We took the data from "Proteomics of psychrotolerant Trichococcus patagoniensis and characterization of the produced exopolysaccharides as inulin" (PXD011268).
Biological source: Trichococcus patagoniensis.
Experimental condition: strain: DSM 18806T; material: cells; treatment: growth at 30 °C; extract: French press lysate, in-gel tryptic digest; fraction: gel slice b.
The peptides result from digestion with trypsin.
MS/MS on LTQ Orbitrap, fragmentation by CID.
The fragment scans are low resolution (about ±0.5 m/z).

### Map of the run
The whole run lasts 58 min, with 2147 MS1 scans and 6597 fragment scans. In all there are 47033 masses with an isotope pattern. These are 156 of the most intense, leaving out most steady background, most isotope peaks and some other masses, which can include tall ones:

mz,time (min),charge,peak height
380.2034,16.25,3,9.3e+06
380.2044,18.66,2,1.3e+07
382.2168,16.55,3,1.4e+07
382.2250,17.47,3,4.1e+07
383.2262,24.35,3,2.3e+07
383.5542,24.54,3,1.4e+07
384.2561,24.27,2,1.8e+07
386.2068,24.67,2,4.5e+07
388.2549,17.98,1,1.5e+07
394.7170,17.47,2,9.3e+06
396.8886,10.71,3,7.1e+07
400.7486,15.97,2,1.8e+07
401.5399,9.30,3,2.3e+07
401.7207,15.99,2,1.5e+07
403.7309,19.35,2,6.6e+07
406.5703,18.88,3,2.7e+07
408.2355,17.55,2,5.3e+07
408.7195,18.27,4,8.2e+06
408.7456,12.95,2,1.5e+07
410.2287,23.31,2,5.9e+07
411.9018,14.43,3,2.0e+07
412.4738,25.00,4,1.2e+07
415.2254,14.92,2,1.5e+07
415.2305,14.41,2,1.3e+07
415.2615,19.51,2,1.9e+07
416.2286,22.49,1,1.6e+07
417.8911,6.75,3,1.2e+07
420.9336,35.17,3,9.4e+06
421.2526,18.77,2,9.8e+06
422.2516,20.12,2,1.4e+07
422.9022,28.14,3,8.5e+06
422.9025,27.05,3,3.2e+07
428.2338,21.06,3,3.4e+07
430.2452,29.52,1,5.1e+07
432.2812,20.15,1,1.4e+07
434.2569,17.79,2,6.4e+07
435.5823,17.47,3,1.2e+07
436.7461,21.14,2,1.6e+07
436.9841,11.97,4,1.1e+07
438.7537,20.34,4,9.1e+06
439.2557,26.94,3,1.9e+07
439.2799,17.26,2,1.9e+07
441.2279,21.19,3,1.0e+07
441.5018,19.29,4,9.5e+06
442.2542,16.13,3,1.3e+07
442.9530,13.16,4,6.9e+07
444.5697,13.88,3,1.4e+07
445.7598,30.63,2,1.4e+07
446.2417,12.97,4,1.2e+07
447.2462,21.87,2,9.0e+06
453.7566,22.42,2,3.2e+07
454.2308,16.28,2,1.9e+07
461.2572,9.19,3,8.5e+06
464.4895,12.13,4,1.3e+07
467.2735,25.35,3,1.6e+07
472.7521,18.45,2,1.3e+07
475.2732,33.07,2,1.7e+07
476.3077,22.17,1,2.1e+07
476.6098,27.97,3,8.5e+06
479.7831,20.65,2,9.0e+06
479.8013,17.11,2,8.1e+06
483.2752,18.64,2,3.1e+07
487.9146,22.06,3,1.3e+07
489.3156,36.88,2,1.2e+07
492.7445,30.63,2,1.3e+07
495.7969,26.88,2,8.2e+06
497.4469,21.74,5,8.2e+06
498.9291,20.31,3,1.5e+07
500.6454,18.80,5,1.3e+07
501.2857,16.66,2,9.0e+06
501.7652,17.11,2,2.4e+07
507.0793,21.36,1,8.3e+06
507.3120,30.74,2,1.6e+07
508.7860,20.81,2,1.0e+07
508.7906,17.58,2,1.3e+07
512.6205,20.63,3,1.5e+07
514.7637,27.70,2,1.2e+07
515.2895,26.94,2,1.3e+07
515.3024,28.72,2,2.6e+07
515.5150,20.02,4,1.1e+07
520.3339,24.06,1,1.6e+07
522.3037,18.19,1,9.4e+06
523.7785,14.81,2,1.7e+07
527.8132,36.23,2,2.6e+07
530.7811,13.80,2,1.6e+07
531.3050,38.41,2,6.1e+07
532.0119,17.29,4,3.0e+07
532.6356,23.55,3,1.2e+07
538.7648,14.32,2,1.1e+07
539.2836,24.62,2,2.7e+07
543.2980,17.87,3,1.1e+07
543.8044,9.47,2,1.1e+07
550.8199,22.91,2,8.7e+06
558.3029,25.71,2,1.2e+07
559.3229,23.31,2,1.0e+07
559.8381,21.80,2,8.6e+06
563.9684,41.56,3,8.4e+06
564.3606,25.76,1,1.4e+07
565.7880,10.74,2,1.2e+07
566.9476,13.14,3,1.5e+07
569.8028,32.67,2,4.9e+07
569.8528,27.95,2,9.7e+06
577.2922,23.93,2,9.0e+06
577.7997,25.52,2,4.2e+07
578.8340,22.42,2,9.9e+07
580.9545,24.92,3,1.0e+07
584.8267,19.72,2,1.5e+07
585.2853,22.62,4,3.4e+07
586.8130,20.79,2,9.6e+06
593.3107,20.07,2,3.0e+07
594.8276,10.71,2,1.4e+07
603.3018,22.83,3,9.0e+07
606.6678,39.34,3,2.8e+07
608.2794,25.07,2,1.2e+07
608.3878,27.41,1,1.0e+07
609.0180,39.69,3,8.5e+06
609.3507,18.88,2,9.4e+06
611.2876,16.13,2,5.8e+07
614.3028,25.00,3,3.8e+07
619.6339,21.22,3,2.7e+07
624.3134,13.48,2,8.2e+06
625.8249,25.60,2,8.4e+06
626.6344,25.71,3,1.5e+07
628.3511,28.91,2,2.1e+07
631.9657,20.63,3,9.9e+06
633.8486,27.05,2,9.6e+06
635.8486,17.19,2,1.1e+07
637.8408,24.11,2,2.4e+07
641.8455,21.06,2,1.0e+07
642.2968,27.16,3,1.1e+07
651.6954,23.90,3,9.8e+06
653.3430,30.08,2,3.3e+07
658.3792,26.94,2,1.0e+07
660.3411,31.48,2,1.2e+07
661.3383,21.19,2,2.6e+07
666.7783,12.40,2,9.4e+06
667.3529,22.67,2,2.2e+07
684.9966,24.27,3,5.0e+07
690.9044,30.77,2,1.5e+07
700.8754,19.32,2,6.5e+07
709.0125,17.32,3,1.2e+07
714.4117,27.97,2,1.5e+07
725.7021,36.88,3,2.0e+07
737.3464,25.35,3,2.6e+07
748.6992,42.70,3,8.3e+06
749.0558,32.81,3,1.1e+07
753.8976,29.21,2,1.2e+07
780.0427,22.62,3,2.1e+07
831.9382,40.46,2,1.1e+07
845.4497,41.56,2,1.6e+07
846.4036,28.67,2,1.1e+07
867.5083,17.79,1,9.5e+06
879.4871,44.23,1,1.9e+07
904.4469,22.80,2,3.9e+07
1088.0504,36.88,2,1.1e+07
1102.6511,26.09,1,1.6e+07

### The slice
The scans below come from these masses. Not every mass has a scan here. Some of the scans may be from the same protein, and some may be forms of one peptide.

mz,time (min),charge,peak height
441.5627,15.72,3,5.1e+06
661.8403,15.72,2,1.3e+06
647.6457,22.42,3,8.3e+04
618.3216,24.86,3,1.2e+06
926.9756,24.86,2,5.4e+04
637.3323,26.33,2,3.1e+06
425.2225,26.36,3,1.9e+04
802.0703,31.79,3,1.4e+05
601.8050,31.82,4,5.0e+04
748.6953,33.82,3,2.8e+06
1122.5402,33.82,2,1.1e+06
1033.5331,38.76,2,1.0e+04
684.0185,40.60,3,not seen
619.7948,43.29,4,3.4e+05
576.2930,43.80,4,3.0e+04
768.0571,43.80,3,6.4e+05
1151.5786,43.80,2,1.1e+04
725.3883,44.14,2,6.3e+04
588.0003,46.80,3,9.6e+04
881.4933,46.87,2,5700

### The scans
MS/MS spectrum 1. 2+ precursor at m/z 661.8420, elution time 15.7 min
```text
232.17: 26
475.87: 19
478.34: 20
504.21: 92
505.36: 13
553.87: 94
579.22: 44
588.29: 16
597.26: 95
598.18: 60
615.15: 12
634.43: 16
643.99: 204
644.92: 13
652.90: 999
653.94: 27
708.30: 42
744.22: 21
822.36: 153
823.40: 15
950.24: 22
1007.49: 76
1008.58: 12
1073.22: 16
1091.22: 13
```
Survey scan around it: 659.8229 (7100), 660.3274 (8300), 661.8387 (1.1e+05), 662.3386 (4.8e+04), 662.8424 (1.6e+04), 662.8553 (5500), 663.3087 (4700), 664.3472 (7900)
Sequences that fit:
1. ESVGKNETFVGR: 0.99
Fragment assignments: 232.17 (y2+), 478.34 (y4+), 579.22 (y5+), 708.30 (y6+), 822.36 (y7+), 950.24 (y8+), 1007.49 (y9+), 504.21 (y9++), 553.87 (y10++), 615.15 (b6+), 744.22 (b7+), 597.26 (b6-H2O+ or y11++), 652.90 (p-H2O++), 823.40 (y7+ isotope), 1008.58 (y9+ isotope)

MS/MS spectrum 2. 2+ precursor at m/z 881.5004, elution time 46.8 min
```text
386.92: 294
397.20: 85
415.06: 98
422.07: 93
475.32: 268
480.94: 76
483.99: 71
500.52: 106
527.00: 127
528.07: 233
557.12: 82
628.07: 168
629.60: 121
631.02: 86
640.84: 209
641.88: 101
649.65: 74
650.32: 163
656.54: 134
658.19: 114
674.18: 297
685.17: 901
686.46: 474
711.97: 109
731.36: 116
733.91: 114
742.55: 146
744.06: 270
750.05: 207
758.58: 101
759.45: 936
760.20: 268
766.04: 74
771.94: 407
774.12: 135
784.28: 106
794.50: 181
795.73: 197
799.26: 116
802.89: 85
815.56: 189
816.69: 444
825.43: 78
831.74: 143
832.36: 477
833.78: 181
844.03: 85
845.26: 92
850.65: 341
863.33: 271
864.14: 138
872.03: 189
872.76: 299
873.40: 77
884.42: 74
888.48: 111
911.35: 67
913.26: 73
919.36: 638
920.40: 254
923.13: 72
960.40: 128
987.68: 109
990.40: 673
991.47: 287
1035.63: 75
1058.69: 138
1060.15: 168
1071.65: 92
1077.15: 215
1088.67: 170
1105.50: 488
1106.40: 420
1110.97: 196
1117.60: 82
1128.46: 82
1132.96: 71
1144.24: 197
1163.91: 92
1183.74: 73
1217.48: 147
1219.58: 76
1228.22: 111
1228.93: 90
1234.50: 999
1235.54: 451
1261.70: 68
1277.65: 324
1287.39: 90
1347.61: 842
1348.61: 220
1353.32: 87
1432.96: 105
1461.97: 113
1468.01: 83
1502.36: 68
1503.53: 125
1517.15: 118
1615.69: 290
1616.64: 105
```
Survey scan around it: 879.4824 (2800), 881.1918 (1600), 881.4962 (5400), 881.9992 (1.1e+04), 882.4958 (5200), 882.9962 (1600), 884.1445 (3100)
Sequences that fit:
1. MLGLLEDASFPIKSLK: 0.99
Fragment assignments: 685.17 (y6+), 832.36 (y7+), 919.36 (y8+), 990.40 (y9+), 1105.50 (y10+), 1234.50 (y11+), 1347.61 (y12+), 674.18 (y12++), 759.45 (y14++), 415.06 (b4+), 528.07 (b5+), 1287.39 (b12+), 1615.69 (b15+), 1217.48 (y11-NH3+), 825.43 (b8-H2O+), 913.26 (b9-NH3+), 920.40 (y8+ isotope), 991.47 (y9+ isotope), 1106.40 (y10+ isotope), 1235.54 (y11+ isotope), 1348.61 (y12+ isotope), 1616.64 (b15+ isotope)

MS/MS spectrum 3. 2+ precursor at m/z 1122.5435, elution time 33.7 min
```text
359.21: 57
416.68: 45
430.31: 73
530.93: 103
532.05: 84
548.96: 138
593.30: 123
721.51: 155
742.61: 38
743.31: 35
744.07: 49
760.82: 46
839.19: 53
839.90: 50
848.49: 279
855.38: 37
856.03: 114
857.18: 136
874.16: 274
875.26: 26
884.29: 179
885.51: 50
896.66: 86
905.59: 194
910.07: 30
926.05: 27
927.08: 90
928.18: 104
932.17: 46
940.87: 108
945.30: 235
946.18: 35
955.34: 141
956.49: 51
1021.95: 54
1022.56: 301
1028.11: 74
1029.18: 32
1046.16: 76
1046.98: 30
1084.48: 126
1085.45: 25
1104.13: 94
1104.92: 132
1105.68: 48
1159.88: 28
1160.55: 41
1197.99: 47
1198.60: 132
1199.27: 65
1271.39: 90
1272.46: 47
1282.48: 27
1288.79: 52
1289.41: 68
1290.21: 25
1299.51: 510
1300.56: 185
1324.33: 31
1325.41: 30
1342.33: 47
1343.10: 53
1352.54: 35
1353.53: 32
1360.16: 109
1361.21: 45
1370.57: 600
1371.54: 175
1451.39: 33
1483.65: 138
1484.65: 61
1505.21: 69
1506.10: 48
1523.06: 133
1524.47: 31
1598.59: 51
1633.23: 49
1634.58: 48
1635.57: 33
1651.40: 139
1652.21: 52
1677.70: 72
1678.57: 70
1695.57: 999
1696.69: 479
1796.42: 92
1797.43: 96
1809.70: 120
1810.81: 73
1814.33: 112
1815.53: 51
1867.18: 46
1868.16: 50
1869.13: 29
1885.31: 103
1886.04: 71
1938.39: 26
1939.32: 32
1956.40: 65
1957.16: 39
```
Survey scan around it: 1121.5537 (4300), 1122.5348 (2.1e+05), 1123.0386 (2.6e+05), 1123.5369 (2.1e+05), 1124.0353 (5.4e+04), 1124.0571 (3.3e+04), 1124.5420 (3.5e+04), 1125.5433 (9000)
Sequences that fit:
1. EAYANPDLATNEAYQYAAIR: 0.99
Fragment assignments: 359.21 (y3+), 430.31 (y4+), 593.30 (y5+), 721.51 (y6+), 884.29 (y7+), 955.34 (y8+), 1084.48 (y9+), 1198.60 (y10+), 1299.51 (y11+), 1370.57 (y12+), 1483.65 (y13+), 1598.59 (y14+), 1695.57 (y15+), 848.49 (y15++), 1809.70 (y16+), 905.59 (y16++), 940.87 (y17++), 1022.56 (y18++), 548.96 (b5+), 874.16 (b8+), 945.30 (b9+), 1046.16 (b10+), 1160.55 (b11+), 1289.41 (b12+), 1651.40 (b15+), 1282.48 (y11-NH3+), 1352.54 (y12-H2O+), 1677.70 (y15-H2O+), 530.93 (b5-H2O+), 743.31 (b7-H2O+), 744.07 (b7-NH3+), 857.18 (b8-NH3+), 928.18 (b9-NH3+), 1271.39 (b12-H2O+), 1342.33 (b13-H2O+), 1634.58 (b15-NH3+), 875.26 (b8+ isotope), 946.18 (b9+ isotope), 956.49 (y8+ isotope), 1046.98 (b10+ isotope), 1085.45 (y9+ isotope), 1290.21 (b12+ isotope), 1300.56 (y11+ isotope), 1371.54 (y12+ isotope), 1484.65 (y13+ isotope), 1635.57 (b15-NH3+ isotope), 1652.21 (b15+ isotope), 1678.57 (y15-H2O+ isotope), 1696.69 (y15+ isotope), 1810.81 (y16+ isotope)

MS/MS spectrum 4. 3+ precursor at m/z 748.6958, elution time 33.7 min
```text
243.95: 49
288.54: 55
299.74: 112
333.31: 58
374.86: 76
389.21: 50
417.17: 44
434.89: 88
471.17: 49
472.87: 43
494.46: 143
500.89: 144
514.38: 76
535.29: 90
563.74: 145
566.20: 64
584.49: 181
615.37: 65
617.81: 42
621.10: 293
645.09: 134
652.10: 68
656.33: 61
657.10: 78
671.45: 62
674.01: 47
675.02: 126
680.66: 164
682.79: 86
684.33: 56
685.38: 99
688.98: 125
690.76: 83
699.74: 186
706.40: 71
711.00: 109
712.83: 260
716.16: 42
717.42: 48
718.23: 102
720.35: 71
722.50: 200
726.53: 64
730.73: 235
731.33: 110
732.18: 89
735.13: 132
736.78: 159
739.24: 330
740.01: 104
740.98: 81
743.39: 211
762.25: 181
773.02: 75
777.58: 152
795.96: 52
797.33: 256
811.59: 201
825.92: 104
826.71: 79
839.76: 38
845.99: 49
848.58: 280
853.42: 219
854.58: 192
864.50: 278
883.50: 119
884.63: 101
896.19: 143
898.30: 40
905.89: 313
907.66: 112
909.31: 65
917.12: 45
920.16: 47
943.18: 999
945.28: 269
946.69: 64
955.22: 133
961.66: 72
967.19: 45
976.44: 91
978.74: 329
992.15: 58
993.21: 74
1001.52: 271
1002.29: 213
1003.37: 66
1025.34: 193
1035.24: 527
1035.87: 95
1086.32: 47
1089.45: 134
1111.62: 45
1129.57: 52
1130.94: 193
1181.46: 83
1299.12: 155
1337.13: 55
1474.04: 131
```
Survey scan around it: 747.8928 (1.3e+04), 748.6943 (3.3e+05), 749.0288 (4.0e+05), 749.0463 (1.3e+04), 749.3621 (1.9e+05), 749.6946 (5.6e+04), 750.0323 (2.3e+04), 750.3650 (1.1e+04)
The same neutral mass as scan 3, in a different charge state and at about the same time. Recurring here: scan 3's b9+, y15++ and y16++.
Sequences that fit:
1. EAYANPDLATNEAYQYAAIR: 0.90
Fragment assignments: 848.58 (y15++), 905.89 (y16++), 945.28 (b9+), 680.66 (b13++), 762.25 (b14++), 943.18 (b17++), 978.74 (b18++), 1035.24 (b19++), 417.17 (b4-H2O+)

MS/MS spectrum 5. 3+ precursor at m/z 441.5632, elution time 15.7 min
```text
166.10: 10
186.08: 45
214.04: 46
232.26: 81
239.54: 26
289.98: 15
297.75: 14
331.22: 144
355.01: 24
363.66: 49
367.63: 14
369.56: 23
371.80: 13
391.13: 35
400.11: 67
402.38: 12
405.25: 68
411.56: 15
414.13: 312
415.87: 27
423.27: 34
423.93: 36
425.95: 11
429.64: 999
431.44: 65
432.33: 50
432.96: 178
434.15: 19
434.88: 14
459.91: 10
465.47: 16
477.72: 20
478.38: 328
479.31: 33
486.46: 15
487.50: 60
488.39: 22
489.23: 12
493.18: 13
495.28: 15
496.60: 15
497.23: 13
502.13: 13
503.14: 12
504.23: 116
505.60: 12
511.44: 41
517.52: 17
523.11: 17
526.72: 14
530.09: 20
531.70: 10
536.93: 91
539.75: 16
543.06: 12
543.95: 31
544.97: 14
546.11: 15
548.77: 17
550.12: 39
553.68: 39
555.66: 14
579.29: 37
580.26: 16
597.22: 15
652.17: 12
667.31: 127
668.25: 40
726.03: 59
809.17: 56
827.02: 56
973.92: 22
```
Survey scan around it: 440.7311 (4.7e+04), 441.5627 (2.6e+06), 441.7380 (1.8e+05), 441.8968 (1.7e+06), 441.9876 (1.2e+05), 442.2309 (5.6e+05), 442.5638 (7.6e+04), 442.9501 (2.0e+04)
Same neutral mass as scan 1, at another charge and at about the same time. The peaks in common include scan 1's y2+, y4+, y5+ and y9++.
Sequences that fit:
1. ESVGKNETFVGR: 0.99
Fragment assignments: 232.26 (y2+), 331.22 (y3+), 478.38 (y4+), 579.29 (y5+), 504.23 (y9++), 423.27 (b8++), 414.13 (b8-H2O++), 479.31 (y4+ isotope), 580.26 (y5+ isotope)

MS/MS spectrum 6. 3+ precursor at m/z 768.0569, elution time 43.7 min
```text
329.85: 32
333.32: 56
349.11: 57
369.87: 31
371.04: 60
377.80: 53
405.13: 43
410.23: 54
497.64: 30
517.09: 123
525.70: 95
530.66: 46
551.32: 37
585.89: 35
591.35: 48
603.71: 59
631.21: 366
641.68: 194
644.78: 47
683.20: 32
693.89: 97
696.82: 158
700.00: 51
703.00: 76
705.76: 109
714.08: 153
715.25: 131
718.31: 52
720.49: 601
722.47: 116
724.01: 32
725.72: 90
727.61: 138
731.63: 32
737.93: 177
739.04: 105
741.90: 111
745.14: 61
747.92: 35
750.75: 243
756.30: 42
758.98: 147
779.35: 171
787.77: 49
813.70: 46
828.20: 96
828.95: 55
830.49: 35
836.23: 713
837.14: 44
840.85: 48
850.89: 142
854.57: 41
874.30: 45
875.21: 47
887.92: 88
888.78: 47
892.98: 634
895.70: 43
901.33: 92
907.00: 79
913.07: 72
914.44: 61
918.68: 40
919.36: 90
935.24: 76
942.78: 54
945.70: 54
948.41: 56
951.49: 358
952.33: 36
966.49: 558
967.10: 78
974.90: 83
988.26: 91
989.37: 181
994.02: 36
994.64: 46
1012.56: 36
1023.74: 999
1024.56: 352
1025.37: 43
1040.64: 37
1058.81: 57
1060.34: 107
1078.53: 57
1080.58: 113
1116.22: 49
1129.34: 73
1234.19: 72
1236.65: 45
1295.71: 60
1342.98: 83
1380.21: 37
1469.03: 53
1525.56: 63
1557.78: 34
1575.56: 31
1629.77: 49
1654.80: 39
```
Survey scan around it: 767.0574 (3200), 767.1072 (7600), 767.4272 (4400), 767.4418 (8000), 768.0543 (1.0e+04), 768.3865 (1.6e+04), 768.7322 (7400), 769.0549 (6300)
Sequences that fit:
1. AAIDFLNNTFYNVQTTADRK: 0.99
Fragment assignments: 918.68 (y8+), 517.09 (y9++), 722.47 (y12++), 1557.78 (y13+), 779.35 (y13++), 836.23 (y14++), 892.98 (y15++), 966.49 (y16++), 1023.74 (y17++), 1080.58 (y18++), 1116.22 (y19++), 631.21 (b6+), 1078.53 (b19++), 901.33 (y8-NH3+)

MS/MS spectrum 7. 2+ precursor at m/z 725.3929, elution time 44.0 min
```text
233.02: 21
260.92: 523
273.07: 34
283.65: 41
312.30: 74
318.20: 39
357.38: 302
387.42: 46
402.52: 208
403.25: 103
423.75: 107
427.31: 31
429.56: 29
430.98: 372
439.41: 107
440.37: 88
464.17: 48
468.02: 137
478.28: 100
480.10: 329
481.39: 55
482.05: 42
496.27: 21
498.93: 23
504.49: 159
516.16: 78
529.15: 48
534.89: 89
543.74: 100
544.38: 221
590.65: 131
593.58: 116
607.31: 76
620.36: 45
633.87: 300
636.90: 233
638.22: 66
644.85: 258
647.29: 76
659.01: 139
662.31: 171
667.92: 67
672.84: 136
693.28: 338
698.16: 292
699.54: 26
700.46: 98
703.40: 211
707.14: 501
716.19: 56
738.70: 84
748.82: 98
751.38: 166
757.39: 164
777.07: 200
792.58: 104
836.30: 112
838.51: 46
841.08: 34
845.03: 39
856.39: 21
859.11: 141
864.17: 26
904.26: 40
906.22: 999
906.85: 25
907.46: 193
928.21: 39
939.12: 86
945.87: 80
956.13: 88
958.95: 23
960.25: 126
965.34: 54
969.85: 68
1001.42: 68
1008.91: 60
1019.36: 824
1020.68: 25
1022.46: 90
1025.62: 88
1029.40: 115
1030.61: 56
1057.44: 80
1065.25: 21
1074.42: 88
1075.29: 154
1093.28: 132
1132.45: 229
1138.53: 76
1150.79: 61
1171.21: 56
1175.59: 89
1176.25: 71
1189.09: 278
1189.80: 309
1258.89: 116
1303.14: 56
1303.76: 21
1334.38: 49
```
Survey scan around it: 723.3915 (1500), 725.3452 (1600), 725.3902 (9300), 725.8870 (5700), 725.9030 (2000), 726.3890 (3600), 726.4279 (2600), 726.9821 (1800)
Sequences that fit:
1. M[Oxidation]LGLLEDASFPIK: 0.99
Fragment assignments: 357.38 (y3+), 662.31 (y6+), 777.07 (y7+), 906.22 (y8+), 1019.36 (y9+), 1132.45 (y10+), 1189.80 (y11+), 260.92 (b2+), 430.98 (b4+), 544.38 (b5+), 859.11 (b8+), 1093.28 (b10+), 1001.42 (y9-H2O+), 928.21 (b9-H2O+), 1075.29 (b10-H2O+), 233.02 (a2+), 516.16 (a5+), 716.19 (p-H2O++)

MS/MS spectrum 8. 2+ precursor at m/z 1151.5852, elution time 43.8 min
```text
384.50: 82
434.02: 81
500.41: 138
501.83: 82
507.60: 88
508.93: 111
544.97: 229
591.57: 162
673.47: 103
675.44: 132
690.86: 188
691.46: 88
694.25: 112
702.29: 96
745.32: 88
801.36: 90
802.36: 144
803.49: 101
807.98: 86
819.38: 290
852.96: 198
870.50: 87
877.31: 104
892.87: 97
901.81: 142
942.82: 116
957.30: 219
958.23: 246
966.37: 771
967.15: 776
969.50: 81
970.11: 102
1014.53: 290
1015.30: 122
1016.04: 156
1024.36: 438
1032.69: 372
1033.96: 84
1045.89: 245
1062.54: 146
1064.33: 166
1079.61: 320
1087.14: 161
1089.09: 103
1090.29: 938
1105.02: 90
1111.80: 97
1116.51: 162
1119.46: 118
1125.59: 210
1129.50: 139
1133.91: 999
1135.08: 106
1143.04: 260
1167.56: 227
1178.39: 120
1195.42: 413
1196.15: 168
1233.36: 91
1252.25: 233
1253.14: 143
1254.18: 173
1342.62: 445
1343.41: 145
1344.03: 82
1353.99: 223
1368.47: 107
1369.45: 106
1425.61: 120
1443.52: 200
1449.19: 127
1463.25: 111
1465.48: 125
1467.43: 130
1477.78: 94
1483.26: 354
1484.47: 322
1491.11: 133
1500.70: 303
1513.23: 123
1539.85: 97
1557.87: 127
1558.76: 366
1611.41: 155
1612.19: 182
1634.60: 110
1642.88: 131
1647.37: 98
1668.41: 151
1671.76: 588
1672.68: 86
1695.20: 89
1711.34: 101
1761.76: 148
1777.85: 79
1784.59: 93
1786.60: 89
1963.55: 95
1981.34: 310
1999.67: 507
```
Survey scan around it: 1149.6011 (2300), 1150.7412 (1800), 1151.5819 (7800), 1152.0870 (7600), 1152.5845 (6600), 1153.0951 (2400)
Same neutral mass as scan 6, in a different charge state and at about the same time. Recurring here: scan 6's y13+, y15++ and y16++.
Sequences that fit:
1. AAIDFLNNTFYNVQTTADRK: 0.99
Fragment assignments: 691.46 (y6+), 819.38 (y7+), 1032.69 (y9+), 1195.42 (y10+), 1342.62 (y11+), 1443.52 (y12+), 1557.87 (y13+), 1671.76 (y14+), 892.87 (y15++), 966.37 (y16++), 1024.36 (y17++), 745.32 (b7+), 1999.67 (b18+), 801.36 (y7-H2O+), 802.36 (y7-NH3+), 1014.53 (y9-H2O+), 1672.68 (y14+ isotope)

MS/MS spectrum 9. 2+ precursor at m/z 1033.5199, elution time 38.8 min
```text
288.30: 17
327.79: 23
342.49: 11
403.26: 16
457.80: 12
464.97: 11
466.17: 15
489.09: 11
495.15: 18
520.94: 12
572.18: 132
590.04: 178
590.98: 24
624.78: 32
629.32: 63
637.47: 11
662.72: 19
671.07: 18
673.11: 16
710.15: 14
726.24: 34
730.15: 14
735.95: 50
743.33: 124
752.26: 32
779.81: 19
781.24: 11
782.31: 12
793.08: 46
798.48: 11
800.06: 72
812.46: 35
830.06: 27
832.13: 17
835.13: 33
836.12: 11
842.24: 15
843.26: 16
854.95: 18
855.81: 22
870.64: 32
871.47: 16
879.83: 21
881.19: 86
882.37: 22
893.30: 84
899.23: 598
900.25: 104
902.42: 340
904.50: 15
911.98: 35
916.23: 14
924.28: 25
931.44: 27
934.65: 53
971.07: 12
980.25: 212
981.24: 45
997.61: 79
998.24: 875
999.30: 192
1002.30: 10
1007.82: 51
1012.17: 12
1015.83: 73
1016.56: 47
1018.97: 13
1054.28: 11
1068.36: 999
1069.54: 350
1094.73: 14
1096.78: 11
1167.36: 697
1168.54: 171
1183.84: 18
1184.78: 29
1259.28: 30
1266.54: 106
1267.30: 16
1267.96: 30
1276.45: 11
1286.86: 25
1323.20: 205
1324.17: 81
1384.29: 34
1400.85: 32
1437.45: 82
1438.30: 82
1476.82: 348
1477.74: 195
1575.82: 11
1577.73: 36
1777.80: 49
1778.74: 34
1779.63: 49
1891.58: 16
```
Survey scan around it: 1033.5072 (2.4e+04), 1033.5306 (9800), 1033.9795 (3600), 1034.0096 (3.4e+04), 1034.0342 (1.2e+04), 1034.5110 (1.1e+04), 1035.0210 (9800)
Sequences that fit:
1. M[Oxidation]DPETPLVVPEVNPEDLR: 0.99
Fragment assignments: 629.32 (y5+), 743.33 (y6+), 1068.36 (y9+), 1167.36 (y10+), 1266.54 (y11+), 1476.82 (y13+), 1577.73 (y14+), 902.42 (y16++), 590.04 (b5+), 800.06 (b7+), 899.23 (b8+), 998.24 (b9+), 1323.20 (b12+), 1437.45 (b13+), 726.24 (y6-NH3+), 624.78 (y11-H2O++), 893.30 (y16-H2O++), 572.18 (b5-H2O+), 881.19 (b8-H2O+), 980.25 (b9-H2O+), 590.98 (b5+ isotope), 882.37 (b8-H2O+ isotope), 900.25 (b8+ isotope), 981.24 (b9-H2O+ isotope), 999.30 (b9+ isotope), 1069.54 (y9+ isotope), 1168.54 (y10+ isotope), 1324.17 (b12+ isotope), 1438.30 (b13+ isotope), 1477.74 (y13+ isotope)

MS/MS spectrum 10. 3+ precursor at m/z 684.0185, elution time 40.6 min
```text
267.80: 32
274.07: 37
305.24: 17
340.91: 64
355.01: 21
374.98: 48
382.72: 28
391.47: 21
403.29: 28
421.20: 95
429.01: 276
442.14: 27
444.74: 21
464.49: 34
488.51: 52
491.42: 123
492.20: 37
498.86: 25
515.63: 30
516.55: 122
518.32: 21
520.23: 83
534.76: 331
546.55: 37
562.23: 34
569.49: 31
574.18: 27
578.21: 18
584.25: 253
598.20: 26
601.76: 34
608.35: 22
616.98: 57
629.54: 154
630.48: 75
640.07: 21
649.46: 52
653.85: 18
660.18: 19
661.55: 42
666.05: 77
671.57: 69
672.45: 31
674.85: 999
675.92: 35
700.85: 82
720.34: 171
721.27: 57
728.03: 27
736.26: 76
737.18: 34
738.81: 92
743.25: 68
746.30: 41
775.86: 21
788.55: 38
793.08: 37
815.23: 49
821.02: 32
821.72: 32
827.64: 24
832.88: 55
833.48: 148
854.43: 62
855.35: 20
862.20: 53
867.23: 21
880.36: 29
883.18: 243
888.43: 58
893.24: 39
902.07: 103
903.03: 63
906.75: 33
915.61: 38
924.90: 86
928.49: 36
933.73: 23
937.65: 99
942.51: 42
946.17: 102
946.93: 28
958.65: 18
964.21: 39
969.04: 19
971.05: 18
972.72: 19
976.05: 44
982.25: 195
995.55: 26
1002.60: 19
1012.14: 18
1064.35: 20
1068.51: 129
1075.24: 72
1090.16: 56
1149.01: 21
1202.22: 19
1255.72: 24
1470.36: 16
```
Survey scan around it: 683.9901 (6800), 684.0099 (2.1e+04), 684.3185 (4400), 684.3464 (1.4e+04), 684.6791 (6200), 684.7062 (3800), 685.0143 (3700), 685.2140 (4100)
Relative to scan 9, this peptide measures about 15.99 Da lighter. Shared peaks include scan 9's y5+, y6+ and y9+. Moved by the same mass: that scan's b5+ to 574.18, b8+ to 883.18, b9+ to 982.25.
Sequences that fit:
1. MDPETPLVVPEVNPEDLR: 0.99
Fragment assignments: 403.29 (y3+), 629.54 (y5+), 743.25 (y6+), 1068.51 (y9+), 534.76 (y9++), 584.25 (y10++), 738.81 (y13++), 574.18 (b5+), 883.18 (b8+), 982.25 (b9+), 630.48 (y5+ isotope)

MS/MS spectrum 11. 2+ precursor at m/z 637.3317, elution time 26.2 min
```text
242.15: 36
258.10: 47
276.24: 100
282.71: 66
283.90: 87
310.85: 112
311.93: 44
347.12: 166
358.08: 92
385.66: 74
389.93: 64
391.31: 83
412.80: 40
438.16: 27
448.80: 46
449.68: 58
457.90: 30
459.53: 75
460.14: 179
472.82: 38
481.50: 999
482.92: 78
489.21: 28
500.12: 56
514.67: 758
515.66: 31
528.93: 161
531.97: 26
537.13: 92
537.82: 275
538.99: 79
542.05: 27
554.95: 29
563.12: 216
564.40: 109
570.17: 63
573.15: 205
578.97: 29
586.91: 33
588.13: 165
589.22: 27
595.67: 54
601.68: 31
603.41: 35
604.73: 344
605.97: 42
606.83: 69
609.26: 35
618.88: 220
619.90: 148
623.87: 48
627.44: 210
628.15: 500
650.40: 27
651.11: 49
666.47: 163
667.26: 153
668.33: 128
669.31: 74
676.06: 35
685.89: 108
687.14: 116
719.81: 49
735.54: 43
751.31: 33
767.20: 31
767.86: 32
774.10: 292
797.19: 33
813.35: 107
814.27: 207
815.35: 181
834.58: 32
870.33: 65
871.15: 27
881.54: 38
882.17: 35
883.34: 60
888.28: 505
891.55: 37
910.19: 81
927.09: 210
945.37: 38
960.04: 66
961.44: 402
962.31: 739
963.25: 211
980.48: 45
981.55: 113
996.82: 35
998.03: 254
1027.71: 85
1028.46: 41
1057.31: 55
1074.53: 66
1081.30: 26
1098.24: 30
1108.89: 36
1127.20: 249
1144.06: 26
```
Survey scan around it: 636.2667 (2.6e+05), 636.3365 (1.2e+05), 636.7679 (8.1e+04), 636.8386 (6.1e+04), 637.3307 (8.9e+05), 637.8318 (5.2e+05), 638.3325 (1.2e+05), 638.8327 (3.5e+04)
Sequences that fit:
1. GAAWNSVQIAEK: 0.99
Fragment assignments: 347.12 (y3+), 460.14 (y4+), 588.13 (y5+), 687.14 (y6+), 774.10 (y7+), 888.28 (y8+), 537.82 (y9++), 573.15 (y10++), 500.12 (b5+), 814.27 (b8+), 927.09 (b9+), 1127.20 (b11+), 870.33 (y8-H2O+), 1057.31 (y9-NH3+), 482.92 (b5-NH3+), 797.19 (b8-NH3+), 910.19 (b9-NH3+), 358.08 (a4+), 628.15 (p-H2O++), 589.22 (y5+ isotope), 871.15 (y8-H2O+ isotope)

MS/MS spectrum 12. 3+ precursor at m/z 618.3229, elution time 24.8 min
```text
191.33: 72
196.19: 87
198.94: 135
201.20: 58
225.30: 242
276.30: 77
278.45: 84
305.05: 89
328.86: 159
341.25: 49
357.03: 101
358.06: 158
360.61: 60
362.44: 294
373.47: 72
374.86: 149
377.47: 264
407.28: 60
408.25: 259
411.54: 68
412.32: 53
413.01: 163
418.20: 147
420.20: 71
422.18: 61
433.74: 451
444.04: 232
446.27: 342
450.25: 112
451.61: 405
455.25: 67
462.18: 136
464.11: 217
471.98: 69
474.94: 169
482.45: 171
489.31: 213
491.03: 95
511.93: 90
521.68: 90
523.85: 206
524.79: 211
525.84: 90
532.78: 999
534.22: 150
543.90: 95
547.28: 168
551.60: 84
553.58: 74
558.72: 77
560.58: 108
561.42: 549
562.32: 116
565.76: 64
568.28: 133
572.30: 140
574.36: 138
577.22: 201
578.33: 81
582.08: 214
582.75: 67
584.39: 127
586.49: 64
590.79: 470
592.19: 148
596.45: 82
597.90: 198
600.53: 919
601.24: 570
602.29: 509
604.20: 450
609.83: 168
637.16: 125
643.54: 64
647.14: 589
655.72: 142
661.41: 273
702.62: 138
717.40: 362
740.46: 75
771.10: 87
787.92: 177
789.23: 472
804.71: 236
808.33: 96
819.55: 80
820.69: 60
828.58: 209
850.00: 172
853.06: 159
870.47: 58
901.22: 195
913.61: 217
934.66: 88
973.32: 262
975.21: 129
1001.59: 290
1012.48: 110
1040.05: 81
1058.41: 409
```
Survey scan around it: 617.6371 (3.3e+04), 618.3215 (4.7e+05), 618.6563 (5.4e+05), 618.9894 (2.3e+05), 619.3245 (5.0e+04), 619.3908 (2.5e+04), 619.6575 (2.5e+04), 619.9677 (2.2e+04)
Sequences that fit:
1. M[Oxidation]KEYNVAIVGATGAVGEK: 0.85
2. something else: 0.15
Fragment assignments: 661.41 (y7+), 1001.59 (y11+), 586.49 (y13++), 568.28 (b4+), 532.78 (b9++), 561.42 (b10++), 647.14 (b12++), 870.47 (y10-H2O+)

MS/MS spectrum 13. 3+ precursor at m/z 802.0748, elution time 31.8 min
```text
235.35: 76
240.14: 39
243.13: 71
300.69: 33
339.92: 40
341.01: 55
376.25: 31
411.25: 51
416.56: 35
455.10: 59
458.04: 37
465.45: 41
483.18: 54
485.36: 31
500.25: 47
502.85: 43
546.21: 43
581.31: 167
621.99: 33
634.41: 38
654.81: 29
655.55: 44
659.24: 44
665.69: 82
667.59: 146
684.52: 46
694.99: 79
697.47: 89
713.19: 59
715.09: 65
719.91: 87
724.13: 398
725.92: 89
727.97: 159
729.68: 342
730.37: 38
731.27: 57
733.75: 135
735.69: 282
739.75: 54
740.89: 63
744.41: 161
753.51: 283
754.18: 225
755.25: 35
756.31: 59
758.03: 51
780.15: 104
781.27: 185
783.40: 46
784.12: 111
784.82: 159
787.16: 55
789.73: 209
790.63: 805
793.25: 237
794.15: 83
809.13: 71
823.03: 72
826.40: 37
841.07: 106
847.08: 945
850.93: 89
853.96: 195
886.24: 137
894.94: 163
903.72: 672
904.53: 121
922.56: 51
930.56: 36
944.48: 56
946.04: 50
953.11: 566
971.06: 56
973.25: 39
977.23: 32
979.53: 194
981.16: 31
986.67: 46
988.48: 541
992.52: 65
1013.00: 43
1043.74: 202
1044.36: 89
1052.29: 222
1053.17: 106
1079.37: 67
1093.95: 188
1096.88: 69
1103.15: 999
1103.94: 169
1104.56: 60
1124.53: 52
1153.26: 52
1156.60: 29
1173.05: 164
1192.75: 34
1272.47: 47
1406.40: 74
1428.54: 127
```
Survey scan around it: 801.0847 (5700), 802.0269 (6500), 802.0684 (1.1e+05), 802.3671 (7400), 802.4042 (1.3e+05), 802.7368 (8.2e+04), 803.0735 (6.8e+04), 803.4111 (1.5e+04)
Sequences that fit:
1. AQTQAVLNGEEPVAHILPC[Carbamidomethyl]GGDK: 0.99
Fragment assignments: 376.25 (y4+), 789.73 (y15++), 847.08 (y16++), 903.72 (y17++), 953.11 (y18++), 988.48 (y19++), 1103.15 (y21++), 500.25 (b5+), 826.40 (b8+), 411.25 (b4-H2O+), 483.18 (b5-NH3+), 581.31 (b6-H2O+), 979.53 (y9-NH3+ or y19-H2O++), 1043.74 (b20++ or y20-H2O++)

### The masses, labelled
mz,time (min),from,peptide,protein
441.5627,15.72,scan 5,ESVGKNETFVGR,asd
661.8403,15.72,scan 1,ESVGKNETFVGR,asd
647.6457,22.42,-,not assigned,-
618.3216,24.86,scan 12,M[Oxidation]KEYNVAIVGATGAVGEK,asd
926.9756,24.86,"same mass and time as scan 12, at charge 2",M[Oxidation]KEYNVAIVGATGAVGEK,asd
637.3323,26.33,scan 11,GAAWNSVQIAEK,asd
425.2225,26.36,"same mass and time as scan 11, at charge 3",GAAWNSVQIAEK,asd
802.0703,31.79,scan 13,AQTQAVLNGEEPVAHILPC[Carbamidomethyl]GGDK,asd
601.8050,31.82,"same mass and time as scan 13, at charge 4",AQTQAVLNGEEPVAHILPC[Carbamidomethyl]GGDK,asd
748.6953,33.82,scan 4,EAYANPDLATNEAYQYAAIR,pgi
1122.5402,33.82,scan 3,EAYANPDLATNEAYQYAAIR,pgi
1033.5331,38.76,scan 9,M[Oxidation]DPETPLVVPEVNPEDLR,asd
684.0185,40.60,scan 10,MDPETPLVVPEVNPEDLR,asd
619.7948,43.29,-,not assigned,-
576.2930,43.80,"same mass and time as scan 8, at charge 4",AAIDFLNNTFYNVQTTADRK,pgi
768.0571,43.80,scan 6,AAIDFLNNTFYNVQTTADRK,pgi
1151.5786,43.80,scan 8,AAIDFLNNTFYNVQTTADRK,pgi
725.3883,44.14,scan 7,M[Oxidation]LGLLEDASFPIK,asd
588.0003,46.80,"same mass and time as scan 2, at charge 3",MLGLLEDASFPIKSLK,asd
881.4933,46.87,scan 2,MLGLLEDASFPIKSLK,asd

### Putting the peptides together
- Scans 1, 2, 5, 7, 9, 10, 11, 12 and 13: 7 peptides of Aspartate-semialdehyde dehydrogenase (asd, A0A2T5IRF1). These scans cover residues 2-35, 102-119, 172-194, 294-305 and 328-339 of its 346 residues.
- Scans 3, 4, 6 and 8: 2 peptides of Glucose-6-phosphate isomerase (pgi, A0A2T5IJ61). These scans cover residues 90-109 and 238-257 of its 448 residues.